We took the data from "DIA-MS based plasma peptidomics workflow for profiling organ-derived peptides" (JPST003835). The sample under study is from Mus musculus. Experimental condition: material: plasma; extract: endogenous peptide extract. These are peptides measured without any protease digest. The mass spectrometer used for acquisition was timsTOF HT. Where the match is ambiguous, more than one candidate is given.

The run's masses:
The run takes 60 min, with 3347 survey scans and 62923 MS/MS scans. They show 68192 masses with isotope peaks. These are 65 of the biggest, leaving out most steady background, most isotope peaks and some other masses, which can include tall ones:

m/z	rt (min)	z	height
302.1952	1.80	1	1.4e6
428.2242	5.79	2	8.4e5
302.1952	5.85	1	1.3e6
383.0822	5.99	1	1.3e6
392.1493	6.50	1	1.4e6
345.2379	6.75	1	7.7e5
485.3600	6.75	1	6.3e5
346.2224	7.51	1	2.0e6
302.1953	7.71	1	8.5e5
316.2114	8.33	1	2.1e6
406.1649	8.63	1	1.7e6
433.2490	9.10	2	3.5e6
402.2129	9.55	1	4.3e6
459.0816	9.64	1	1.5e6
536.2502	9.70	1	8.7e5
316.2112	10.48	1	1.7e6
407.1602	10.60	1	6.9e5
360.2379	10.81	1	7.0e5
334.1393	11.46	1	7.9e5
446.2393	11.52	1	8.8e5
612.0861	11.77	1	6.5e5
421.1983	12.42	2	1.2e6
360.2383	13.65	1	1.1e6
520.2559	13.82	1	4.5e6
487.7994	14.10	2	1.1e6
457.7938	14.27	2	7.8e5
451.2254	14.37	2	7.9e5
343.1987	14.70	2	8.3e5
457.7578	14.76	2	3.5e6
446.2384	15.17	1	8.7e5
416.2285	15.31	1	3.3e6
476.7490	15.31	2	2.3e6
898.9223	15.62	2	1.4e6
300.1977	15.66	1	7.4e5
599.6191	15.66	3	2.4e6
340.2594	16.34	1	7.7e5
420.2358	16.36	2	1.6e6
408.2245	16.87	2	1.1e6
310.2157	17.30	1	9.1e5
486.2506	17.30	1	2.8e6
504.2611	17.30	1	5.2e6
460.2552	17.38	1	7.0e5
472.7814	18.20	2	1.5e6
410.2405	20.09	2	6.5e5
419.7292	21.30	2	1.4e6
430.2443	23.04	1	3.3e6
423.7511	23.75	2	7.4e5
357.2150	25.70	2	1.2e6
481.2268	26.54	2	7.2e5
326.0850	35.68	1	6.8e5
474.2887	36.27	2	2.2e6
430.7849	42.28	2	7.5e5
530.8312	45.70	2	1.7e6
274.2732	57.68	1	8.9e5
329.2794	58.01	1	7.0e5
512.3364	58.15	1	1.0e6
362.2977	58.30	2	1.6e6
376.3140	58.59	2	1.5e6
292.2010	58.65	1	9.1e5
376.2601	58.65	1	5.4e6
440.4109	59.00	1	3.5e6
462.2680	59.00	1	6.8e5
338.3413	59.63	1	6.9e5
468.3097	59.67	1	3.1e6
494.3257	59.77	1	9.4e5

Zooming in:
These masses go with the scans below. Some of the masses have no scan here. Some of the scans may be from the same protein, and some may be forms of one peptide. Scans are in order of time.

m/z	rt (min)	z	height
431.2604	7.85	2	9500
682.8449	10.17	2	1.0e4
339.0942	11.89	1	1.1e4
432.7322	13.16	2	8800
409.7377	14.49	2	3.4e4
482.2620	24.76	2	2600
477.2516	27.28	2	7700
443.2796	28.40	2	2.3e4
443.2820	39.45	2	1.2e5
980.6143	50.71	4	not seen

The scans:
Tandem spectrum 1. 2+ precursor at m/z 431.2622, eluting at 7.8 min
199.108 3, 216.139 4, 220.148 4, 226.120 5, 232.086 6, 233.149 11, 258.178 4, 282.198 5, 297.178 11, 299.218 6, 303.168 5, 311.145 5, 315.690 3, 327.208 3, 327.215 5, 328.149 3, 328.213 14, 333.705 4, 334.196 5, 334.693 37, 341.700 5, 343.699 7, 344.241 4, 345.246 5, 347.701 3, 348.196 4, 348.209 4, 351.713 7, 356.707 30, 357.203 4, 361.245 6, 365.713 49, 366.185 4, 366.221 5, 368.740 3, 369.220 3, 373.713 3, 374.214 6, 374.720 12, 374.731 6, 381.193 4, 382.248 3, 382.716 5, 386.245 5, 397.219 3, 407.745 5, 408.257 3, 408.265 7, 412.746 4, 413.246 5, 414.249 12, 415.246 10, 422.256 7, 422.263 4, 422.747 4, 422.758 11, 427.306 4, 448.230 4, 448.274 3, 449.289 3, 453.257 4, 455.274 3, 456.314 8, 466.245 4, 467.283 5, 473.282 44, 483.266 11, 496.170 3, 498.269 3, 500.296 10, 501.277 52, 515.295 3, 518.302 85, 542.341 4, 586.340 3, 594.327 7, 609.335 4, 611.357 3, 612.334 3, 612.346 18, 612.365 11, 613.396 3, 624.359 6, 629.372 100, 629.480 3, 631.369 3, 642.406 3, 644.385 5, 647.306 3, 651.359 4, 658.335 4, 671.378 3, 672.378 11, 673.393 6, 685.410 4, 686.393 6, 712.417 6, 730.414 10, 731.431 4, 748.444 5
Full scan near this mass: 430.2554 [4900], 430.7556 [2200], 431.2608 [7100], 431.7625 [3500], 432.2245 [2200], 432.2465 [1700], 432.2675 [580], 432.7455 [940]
Putative peptide: RGLSSKTL
Reliability: 0.98
Competing matches: none in contention
Source protein: Sucrase-isomaltase, intestinal (Mgam, A0A571BF69)
Peak identities: y2 +TL 233.149; y3 +K 361.245; y4 +S 448.274; b3 +RGL 327.215; b4 +S 414.249; b5 +S 501.277; b6 +K 629.372; b7 +T 730.414; b7++ 365.713; y6-NH3 631.369; y6-H2O++ 315.690; b4-NH3 397.219; b5-H2O 483.266; b6-H2O 611.357; b6-NH3 612.346; b7-H2O 712.417; b7-H2O++ 356.707; b7-NH3++ 357.203; a3 299.218; a5 473.282; prec-H2O++ 422.256; prec-NH3++ 422.747; int(SSK) 303.168

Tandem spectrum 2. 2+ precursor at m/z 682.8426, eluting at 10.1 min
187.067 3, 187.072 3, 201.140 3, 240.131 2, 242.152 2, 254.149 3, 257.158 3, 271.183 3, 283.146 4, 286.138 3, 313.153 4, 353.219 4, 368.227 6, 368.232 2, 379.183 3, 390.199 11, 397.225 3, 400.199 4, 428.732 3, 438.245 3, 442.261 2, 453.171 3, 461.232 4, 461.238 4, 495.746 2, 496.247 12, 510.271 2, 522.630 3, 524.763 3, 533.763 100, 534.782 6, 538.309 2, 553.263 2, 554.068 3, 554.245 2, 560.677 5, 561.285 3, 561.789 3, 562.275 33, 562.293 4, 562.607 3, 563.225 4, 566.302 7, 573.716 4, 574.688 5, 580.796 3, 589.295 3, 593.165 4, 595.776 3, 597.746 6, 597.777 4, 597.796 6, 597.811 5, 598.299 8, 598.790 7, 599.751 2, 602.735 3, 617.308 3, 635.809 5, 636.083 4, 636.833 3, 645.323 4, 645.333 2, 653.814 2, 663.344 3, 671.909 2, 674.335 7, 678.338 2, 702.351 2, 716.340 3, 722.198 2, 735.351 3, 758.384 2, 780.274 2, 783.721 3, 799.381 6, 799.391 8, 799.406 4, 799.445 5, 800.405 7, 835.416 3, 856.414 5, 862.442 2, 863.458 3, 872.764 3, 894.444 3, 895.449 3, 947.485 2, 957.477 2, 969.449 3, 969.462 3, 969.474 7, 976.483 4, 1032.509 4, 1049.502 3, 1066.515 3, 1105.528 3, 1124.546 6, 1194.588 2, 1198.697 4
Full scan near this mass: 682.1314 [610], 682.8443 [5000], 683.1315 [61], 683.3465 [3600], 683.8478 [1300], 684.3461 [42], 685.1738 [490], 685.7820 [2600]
Putative peptide: PPGEQGLPGAAGKEG
Reliability: 0.90
Competing matches: none in contention
Source protein: Collagen alpha-1(V) chain (Col5a1, O88207) (or a close relative)
Peak identities: y4 390.199; y5 +A 461.238; y7 +GA 589.295; y9 +LP 799.445; y10++ +G 428.732; b12 1032.509; b13++ +K 580.796; b14++ +E 645.323; y2-H2O 187.072; b8-H2O 758.384; b11-H2O 957.477; prec-NH3++ 674.335

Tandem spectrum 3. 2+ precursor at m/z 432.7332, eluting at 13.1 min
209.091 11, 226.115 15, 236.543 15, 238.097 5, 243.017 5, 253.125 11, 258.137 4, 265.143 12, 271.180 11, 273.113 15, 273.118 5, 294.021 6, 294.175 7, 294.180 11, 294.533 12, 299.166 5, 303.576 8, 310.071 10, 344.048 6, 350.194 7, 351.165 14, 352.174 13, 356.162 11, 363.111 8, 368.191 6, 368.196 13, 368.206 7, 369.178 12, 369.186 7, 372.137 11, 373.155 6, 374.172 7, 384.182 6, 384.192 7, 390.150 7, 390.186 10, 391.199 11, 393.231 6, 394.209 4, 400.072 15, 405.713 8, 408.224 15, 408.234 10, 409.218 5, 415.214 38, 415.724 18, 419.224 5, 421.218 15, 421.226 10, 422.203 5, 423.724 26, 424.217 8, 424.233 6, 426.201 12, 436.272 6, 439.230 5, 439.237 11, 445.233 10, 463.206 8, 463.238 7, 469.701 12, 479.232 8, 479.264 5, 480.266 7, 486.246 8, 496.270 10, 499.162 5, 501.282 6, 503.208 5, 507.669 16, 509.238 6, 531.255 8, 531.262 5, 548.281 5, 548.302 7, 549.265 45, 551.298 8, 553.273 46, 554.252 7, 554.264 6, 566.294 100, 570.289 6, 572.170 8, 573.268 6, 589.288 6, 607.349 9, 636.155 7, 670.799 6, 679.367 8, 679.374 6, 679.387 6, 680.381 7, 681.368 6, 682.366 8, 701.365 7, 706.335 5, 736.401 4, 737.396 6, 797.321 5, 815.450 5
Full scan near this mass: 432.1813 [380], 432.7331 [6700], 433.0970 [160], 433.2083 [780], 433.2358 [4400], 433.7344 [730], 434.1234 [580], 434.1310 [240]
Putative peptide: QGISANKF
Reliability: 0.99
Competing matches: none in contention
Source protein: Nuclear pore complex protein Nup93 (Nup93, Q8BJ71)
Peak identities: y2 +KF 294.180; y3 +N 408.224; y4 +A 479.264; y5 +S 566.294; y6 +I 679.374; y7 +G 736.401; b3 +QGI 299.166; b7++ 350.194; y3-NH3 391.199; y5-H2O 548.281; y5-NH3 549.265; b4-H2O 368.191; b4-NH3 369.178; b5-H2O 439.230; b6-H2O 553.273; b6-NH3 554.252; b7-H2O 681.368; a3 271.180; prec-H2O++ 423.724; prec-NH3++ 424.217; int(SAN) 273.118

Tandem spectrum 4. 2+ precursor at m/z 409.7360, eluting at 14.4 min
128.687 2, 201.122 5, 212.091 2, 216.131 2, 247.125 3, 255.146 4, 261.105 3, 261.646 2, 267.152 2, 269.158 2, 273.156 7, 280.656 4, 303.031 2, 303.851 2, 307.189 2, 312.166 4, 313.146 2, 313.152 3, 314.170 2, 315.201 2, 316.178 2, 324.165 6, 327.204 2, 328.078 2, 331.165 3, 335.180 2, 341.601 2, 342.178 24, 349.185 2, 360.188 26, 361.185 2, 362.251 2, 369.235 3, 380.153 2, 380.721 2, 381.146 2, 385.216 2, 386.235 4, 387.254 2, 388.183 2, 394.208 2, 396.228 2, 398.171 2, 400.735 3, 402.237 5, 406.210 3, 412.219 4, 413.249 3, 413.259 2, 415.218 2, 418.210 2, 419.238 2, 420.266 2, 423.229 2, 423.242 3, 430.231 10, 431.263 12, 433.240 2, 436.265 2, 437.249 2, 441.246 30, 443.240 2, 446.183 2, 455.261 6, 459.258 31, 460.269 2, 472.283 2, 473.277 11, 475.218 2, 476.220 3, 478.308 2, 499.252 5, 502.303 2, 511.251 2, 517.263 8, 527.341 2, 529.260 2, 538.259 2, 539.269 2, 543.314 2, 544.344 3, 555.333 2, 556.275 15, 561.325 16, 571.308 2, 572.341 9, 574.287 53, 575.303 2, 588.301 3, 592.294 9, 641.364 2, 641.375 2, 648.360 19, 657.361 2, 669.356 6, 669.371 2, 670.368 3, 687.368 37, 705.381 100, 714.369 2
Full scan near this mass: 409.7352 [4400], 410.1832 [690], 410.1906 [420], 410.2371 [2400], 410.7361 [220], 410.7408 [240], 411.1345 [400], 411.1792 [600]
Putative peptide: IGSKSVDL
Reliability: 0.99
Competing matches: none in contention
Source protein: Nibrin (Nbn, Q9R207)
Peak identities: y2 +DL 247.125; y5 +KSV 561.325; y6 +S 648.360; y7 +G 705.381; b4 386.235; b5 +S 473.277; b6 +V 572.341; b7 +D 687.368; y4-H2O 415.218; y5-H2O 543.314; b5-H2O 455.261; b7-H2O 669.356; b7-H2O++ 335.180; a6 544.344; prec-H2O++ 400.735; int(GSK-H2O) 255.146; int(GSK) 273.156; int(KSV) 315.201; int(GSKS) 360.188; int(SKSV) 402.237; int(KSVD) 430.231

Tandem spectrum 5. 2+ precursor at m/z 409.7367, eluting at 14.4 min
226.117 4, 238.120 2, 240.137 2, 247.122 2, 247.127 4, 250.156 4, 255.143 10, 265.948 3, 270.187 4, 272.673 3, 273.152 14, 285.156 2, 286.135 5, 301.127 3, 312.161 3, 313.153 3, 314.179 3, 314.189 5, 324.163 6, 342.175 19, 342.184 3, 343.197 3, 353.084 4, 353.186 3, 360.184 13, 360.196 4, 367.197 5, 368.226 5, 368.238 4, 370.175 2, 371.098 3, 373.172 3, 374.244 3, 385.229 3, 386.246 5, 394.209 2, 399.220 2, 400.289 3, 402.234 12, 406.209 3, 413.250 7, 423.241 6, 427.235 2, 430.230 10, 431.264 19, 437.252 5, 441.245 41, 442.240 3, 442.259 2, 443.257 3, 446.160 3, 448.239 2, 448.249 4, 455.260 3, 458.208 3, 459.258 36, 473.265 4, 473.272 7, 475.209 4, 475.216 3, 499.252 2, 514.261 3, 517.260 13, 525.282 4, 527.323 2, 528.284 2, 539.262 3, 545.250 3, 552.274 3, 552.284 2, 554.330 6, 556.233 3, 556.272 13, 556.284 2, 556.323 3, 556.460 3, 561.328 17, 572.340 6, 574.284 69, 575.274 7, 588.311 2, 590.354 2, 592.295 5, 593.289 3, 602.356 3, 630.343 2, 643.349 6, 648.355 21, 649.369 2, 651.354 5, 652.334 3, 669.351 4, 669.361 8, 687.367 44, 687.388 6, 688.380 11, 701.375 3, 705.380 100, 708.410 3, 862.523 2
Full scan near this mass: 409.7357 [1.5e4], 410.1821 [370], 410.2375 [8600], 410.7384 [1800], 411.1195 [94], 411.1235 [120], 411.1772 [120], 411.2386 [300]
Same precursor as scan 4 and at about the same time. Recurring here: scan 4's b4, b5, b6, b7, y2, y5, y6 and y7.
Putative peptide: IGSKSVDL
Reliability: 0.99
Competing matches: none in contention
Source protein: Nibrin (Nbn, Q9R207)
Peak identities: y2 +DL 247.127; y5 +KSV 561.328; y6 +S 648.355; y7 +G 705.380; y7++ 353.186; b4 386.246; b5 +S 473.272; b6 +V 572.340; b7 +D 687.367; y6-H2O 630.343; b3-H2O 240.137; b4-H2O 368.226; b5-H2O 455.260; b6-H2O 554.330; b7-H2O 669.361; int(SKSV) 402.234; int(KSVD) 430.230

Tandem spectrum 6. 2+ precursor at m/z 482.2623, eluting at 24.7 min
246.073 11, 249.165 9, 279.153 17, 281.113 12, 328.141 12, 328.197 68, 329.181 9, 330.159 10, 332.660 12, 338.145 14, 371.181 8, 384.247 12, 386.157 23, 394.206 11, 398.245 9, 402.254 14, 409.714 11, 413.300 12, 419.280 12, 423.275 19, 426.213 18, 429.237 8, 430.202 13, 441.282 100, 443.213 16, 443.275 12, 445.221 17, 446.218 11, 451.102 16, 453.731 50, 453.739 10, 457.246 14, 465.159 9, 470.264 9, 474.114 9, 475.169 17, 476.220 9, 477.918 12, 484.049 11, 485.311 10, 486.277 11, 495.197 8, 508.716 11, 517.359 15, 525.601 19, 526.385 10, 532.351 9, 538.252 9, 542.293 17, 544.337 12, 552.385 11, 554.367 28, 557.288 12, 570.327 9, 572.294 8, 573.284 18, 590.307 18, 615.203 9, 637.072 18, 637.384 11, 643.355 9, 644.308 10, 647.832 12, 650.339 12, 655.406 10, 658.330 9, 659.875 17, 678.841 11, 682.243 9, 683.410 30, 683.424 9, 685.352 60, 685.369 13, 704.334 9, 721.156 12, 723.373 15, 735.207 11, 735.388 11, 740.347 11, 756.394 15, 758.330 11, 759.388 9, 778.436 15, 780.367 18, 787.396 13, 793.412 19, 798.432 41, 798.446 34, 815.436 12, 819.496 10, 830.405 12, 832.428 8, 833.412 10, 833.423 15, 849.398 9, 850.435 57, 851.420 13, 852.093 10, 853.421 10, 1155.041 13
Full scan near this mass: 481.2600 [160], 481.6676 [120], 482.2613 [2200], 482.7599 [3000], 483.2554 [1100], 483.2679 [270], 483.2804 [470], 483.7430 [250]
Putative peptide: IGAKALEDF
Reliability: 0.99
Competing matches: none in contention
Source protein: Exocyst complex component 7 (Exoc7, O35250)
Peak identities: y2 +DF 281.113; y7 793.412; y8 +G 850.435; b5 441.282; b6 +L 554.367; b7 +E 683.410; b8 +D 798.432; y8-H2O 832.428; y8-NH3 833.412; b5-H2O 423.275; int(GAKA) 328.197

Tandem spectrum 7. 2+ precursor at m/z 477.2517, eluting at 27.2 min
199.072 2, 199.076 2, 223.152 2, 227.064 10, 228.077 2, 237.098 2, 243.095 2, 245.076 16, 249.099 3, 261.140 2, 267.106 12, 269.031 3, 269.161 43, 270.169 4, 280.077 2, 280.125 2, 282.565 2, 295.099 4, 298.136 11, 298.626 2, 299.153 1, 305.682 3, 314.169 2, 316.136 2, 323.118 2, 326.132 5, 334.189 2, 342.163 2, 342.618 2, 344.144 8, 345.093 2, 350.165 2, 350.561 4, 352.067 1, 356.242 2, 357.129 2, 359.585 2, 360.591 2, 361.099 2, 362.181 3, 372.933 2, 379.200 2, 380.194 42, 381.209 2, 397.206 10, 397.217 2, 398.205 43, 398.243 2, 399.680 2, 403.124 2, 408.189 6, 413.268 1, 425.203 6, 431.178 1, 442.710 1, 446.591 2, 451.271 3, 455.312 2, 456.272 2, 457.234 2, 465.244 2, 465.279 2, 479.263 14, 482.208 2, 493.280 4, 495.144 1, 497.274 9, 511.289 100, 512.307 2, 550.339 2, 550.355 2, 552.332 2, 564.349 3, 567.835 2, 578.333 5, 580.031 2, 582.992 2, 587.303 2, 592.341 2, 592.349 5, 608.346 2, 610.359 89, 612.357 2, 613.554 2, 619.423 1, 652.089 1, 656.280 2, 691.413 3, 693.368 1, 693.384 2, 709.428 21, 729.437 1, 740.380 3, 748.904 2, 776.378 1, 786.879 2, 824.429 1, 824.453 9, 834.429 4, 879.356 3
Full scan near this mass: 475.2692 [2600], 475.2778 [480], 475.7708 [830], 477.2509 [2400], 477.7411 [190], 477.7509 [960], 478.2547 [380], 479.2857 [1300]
Putative peptide: EDVVLEHL
Reliability: 0.99
Competing matches: none in contention
Source protein: Exocyst complex component 7 (Exoc7, O35250)
Peak identities: y2 +HL 269.161; y3 +E 398.205; y4 +L 511.289; y5 +V 610.359; y5++ 305.682; y6 +V 709.428; y7 +D 824.453; b2 +ED 245.076; b3 +V 344.144; y3-H2O 380.194; y4-H2O 493.280; y5-H2O 592.349; y6-H2O 691.413; b2-H2O 227.064; b3-H2O 326.132; b4-H2O 425.203; int(VLEH) 479.263

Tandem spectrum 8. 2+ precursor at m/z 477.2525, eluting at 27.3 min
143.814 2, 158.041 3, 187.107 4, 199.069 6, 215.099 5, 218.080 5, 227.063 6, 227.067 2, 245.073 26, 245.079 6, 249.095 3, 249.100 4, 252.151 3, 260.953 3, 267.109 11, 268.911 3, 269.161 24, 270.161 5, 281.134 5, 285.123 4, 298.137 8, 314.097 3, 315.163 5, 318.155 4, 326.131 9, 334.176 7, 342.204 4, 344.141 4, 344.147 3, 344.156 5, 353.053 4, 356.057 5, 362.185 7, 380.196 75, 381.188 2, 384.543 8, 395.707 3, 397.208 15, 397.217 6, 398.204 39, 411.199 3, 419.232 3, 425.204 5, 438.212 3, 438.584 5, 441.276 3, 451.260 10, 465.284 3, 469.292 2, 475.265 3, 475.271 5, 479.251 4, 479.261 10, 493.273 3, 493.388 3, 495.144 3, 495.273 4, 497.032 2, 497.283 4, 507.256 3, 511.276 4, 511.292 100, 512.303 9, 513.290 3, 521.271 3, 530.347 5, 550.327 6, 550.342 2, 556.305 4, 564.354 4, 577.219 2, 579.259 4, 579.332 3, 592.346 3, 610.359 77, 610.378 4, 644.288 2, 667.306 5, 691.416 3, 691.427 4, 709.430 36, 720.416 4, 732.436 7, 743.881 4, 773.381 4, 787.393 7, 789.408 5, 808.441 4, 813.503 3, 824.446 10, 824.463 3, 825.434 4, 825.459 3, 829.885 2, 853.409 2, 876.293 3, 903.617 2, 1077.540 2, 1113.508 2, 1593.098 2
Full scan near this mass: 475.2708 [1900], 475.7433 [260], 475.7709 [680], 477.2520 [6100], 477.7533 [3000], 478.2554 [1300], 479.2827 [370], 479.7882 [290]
The same precursor as scan 7 and at about the same time. Shared peaks include that scan's b2, b3, y2, y3, y4, y5, y6 and y7.
Putative peptide: EDVVLEHL
Reliability: 0.99
Competing matches: none in contention
Source protein: Exocyst complex component 7 (Exoc7, O35250)
Peak identities: y2 +HL 269.161; y3 +E 398.204; y4 +L 511.292; y5 +V 610.359; y6 +V 709.430; y7 +D 824.446; b2 +ED 245.079; b3 +V 344.147; b5 +VL 556.305; y3-H2O 380.196; y4-H2O 493.273; y5-H2O 592.346; y6-H2O 691.416; b2-H2O 227.067; b3-H2O 326.131; b4-H2O 425.204; int(EH-H2O) 249.100; int(EH) 267.109; int(VLE) 342.204; int(VVLE) 441.276; int(VLEH) 479.261

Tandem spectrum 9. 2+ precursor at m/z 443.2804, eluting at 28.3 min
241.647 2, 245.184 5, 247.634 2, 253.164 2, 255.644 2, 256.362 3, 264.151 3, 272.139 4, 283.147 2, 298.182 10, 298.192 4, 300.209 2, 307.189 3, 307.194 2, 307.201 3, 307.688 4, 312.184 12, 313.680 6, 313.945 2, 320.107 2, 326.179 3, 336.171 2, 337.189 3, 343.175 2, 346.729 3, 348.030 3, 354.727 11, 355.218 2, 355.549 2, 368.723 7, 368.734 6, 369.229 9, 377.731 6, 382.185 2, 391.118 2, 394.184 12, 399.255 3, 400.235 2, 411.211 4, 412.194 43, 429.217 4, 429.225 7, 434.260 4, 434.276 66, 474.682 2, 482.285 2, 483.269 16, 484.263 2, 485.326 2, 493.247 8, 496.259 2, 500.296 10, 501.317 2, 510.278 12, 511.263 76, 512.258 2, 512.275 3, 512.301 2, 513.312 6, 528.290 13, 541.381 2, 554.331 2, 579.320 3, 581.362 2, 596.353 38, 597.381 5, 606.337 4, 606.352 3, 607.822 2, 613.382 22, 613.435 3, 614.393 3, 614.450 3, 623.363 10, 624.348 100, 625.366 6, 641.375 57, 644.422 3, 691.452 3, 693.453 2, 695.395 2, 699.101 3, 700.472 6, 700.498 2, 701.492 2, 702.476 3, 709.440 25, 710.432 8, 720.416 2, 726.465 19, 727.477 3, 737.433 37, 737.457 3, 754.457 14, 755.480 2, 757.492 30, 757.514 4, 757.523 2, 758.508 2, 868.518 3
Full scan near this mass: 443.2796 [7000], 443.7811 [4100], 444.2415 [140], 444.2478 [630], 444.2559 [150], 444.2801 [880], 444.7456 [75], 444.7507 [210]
Putative peptide: QGSRVLLL
Reliability: 0.99
Competing matches: none in contention
Source protein: Calmin (Clmn, Q8C5W0)
Peak identities: y2 +LL 245.184; y5 +RVL 613.435; y6 +S 700.472; y7 +G 757.492; b4 429.217; b5 +V 528.290; b6 +L 641.375; b7 +L 754.457; b7++ 377.731; b4-H2O 411.211; b4-NH3 412.194; b5-H2O 510.278; b5-NH3 511.263; b5-H2O++ 255.644; b6-H2O 623.363; b6-NH3 624.348; b6-H2O++ 312.184; b7-NH3 737.433; b7-H2O++ 368.723; a5 500.296; a6 613.382; a7 726.465; prec-H2O++ 434.276

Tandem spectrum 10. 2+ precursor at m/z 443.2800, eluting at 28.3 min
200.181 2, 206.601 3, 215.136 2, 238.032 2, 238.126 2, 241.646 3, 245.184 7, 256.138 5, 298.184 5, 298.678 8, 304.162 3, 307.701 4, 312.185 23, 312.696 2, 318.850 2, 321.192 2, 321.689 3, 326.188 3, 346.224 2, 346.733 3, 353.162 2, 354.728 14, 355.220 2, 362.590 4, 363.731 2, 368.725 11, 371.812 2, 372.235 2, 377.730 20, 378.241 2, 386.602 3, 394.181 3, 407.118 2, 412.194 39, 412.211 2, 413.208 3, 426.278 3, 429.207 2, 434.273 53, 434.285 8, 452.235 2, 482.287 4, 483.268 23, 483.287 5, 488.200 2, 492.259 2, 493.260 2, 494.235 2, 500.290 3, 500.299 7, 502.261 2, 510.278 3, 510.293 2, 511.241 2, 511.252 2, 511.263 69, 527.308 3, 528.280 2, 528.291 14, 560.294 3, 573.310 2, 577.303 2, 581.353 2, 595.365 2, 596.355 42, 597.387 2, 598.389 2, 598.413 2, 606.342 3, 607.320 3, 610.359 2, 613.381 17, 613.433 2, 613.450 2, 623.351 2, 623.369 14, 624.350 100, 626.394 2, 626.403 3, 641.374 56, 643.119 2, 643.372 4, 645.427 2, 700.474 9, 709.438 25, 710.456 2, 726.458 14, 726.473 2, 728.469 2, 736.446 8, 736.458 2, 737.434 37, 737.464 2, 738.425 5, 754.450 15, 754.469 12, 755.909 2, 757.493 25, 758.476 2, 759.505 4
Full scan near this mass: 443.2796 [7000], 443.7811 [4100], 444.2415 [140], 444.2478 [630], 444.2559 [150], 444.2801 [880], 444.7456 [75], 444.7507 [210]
The same precursor as scan 9 and at about the same time. Shared peaks include that scan's b5, b6, b7, b7++, y2, y5, y6 and y7.
Putative peptide: QGSRVLLL
Reliability: 0.99
Competing matches: none in contention
Source protein: Calmin (Clmn, Q8C5W0)
Peak identities: y2 +LL 245.184; y5 +RVL 613.433; y6 +S 700.474; y7 +G 757.493; b5 528.291; b6 +L 641.374; b6++ 321.192; b7 +L 754.450; b7++ 377.730; b4-NH3 412.194; b4-NH3++ 206.601; b5-H2O 510.278; b5-NH3 511.263; b5-NH3++ 256.138; b6-H2O 623.369; b6-NH3 624.350; b6-H2O++ 312.185; b7-H2O 736.446; b7-NH3 737.434; b7-H2O++ 368.725; a5 500.290; a6 613.381; a7 726.458; prec-H2O++ 434.273

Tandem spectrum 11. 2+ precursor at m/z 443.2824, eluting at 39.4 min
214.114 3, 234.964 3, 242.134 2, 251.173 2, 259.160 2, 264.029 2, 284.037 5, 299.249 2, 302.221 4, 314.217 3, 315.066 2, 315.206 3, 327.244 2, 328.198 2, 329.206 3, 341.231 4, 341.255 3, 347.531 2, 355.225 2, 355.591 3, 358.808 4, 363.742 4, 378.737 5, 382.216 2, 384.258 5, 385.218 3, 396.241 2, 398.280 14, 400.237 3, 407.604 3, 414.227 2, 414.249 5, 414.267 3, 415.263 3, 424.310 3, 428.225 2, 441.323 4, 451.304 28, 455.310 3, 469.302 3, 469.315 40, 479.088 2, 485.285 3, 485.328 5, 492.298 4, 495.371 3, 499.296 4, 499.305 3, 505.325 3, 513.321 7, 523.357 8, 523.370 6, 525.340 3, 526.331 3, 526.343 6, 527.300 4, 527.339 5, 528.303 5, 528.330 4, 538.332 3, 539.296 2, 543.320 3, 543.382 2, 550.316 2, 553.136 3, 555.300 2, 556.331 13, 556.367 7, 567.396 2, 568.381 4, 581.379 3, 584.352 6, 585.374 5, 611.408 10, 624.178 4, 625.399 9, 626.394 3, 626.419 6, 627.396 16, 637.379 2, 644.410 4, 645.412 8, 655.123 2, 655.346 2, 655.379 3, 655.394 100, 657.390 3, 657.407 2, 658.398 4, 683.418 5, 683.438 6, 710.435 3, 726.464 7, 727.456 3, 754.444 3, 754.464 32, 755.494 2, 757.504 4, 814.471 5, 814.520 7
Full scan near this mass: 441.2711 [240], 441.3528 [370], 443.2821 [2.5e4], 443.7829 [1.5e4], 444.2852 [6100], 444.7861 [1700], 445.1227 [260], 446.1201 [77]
Putative peptide: AGIKVWVL
Reliability: 0.50
Competing matches: AGLKVWVL 0.50
Leucine and isoleucine cannot be told apart here.
Source protein: Phospholipid-transporting ATPase 11C (Atp11c, Q9QZW0) (or a close relative)
Peak identities under the best match: y5 644.410; y6 +I 757.504; y7 +G 814.520; b5 469.315; b6 +W 655.394; b6++ 328.198; b7 +V 754.464; y5-NH3 627.396; b5-H2O 451.304; b6-H2O 637.379; a5 441.323; a7 726.464; int(IKV) 341.255; int(GIKV) 398.280; int(KVW) 414.249; int(KVWV) 513.321; int(IKVW) 527.339

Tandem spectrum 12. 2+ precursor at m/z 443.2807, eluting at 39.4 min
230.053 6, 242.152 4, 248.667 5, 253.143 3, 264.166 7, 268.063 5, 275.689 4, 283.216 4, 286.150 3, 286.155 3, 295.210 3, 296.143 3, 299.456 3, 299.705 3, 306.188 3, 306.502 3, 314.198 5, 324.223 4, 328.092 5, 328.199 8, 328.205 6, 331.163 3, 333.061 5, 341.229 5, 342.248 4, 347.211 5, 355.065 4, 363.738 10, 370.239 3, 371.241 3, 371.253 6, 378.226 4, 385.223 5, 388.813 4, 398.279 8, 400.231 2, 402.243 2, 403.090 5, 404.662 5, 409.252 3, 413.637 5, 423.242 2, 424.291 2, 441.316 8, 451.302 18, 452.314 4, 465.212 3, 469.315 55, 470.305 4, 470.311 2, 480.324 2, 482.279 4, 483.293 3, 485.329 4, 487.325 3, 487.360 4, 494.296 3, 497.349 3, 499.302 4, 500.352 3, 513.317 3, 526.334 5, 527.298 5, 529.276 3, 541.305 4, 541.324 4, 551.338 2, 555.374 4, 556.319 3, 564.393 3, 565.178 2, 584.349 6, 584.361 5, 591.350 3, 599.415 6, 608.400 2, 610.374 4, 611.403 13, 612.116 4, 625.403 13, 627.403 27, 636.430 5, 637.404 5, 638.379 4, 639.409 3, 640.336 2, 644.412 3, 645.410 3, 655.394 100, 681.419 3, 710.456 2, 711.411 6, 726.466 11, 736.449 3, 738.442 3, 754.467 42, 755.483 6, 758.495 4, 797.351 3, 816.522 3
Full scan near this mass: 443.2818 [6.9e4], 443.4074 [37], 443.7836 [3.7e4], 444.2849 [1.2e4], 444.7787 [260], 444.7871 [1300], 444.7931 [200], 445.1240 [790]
Putative peptide: AGIKVWVL
Reliability: 0.40
Competing matches: AGLKVWVL 0.40
Leucine and isoleucine cannot be told apart here.
Source protein: Phospholipid-transporting ATPase 11C (Atp11c, Q9QZW0) (or a close relative), if the peptide is right
Peak identities under the best match: y5 644.412; b3 +AGI 242.152; b4 +K 370.239; b5 +V 469.315; b6 +W 655.394; b6++ 328.199; b7 +V 754.467; y5-NH3++ 314.198; b5-H2O 451.302; b7-H2O 736.449; a4 342.248; a5 441.316; a6 627.403; a7 726.466; int(VWV) 385.223; int(GIKV) 398.279; int(KVWV) 513.317

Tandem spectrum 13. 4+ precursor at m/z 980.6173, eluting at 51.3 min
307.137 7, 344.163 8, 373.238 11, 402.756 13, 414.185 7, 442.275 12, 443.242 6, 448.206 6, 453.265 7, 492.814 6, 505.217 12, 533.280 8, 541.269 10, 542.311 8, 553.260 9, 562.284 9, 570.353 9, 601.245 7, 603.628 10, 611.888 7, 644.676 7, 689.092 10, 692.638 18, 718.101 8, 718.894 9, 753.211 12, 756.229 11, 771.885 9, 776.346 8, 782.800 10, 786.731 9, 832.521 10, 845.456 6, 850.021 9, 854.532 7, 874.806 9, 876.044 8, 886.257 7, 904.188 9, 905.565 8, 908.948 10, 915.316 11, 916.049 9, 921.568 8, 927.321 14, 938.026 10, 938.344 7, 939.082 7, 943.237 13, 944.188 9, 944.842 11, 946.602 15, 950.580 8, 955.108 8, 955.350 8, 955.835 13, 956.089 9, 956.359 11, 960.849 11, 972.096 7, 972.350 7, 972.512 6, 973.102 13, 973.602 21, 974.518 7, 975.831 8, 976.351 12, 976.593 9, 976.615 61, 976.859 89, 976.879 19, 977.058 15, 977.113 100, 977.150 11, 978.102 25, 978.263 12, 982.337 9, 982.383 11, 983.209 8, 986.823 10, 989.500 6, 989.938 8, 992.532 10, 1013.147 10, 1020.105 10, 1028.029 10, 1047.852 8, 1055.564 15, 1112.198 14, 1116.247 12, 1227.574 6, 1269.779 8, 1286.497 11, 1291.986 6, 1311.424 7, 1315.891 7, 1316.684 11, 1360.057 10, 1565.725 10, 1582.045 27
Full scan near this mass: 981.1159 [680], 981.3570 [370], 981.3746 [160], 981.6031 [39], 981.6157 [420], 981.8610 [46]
Putative peptide: unknown

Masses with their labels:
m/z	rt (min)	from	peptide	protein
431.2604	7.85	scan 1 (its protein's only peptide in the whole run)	RGLSSKTL	Mgam (rests on one peptide)
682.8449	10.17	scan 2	PPGEQGLPGAAGKEG	Col5a1 (or a close relative)
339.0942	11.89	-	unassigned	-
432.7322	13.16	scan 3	QGISANKF	Nup93
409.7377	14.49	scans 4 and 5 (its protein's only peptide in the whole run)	IGSKSVDL	Nbn (rests on one peptide)
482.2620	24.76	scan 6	IGAKALEDF	Exoc7
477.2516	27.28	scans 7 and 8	EDVVLEHL	Exoc7
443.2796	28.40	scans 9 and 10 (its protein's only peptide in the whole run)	QGSRVLLL	Clmn (rests on one peptide)
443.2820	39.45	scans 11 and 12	AGIKVWVL (I or L uncertain)	Atp11c (or a close relative)
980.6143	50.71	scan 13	unassigned	-

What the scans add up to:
- Scans 6, 7 and 8: 2 peptides of Exocyst complex component 7 (Exoc7, O35250). These scans cover residues 184-191 and 420-428 of its 697 residues.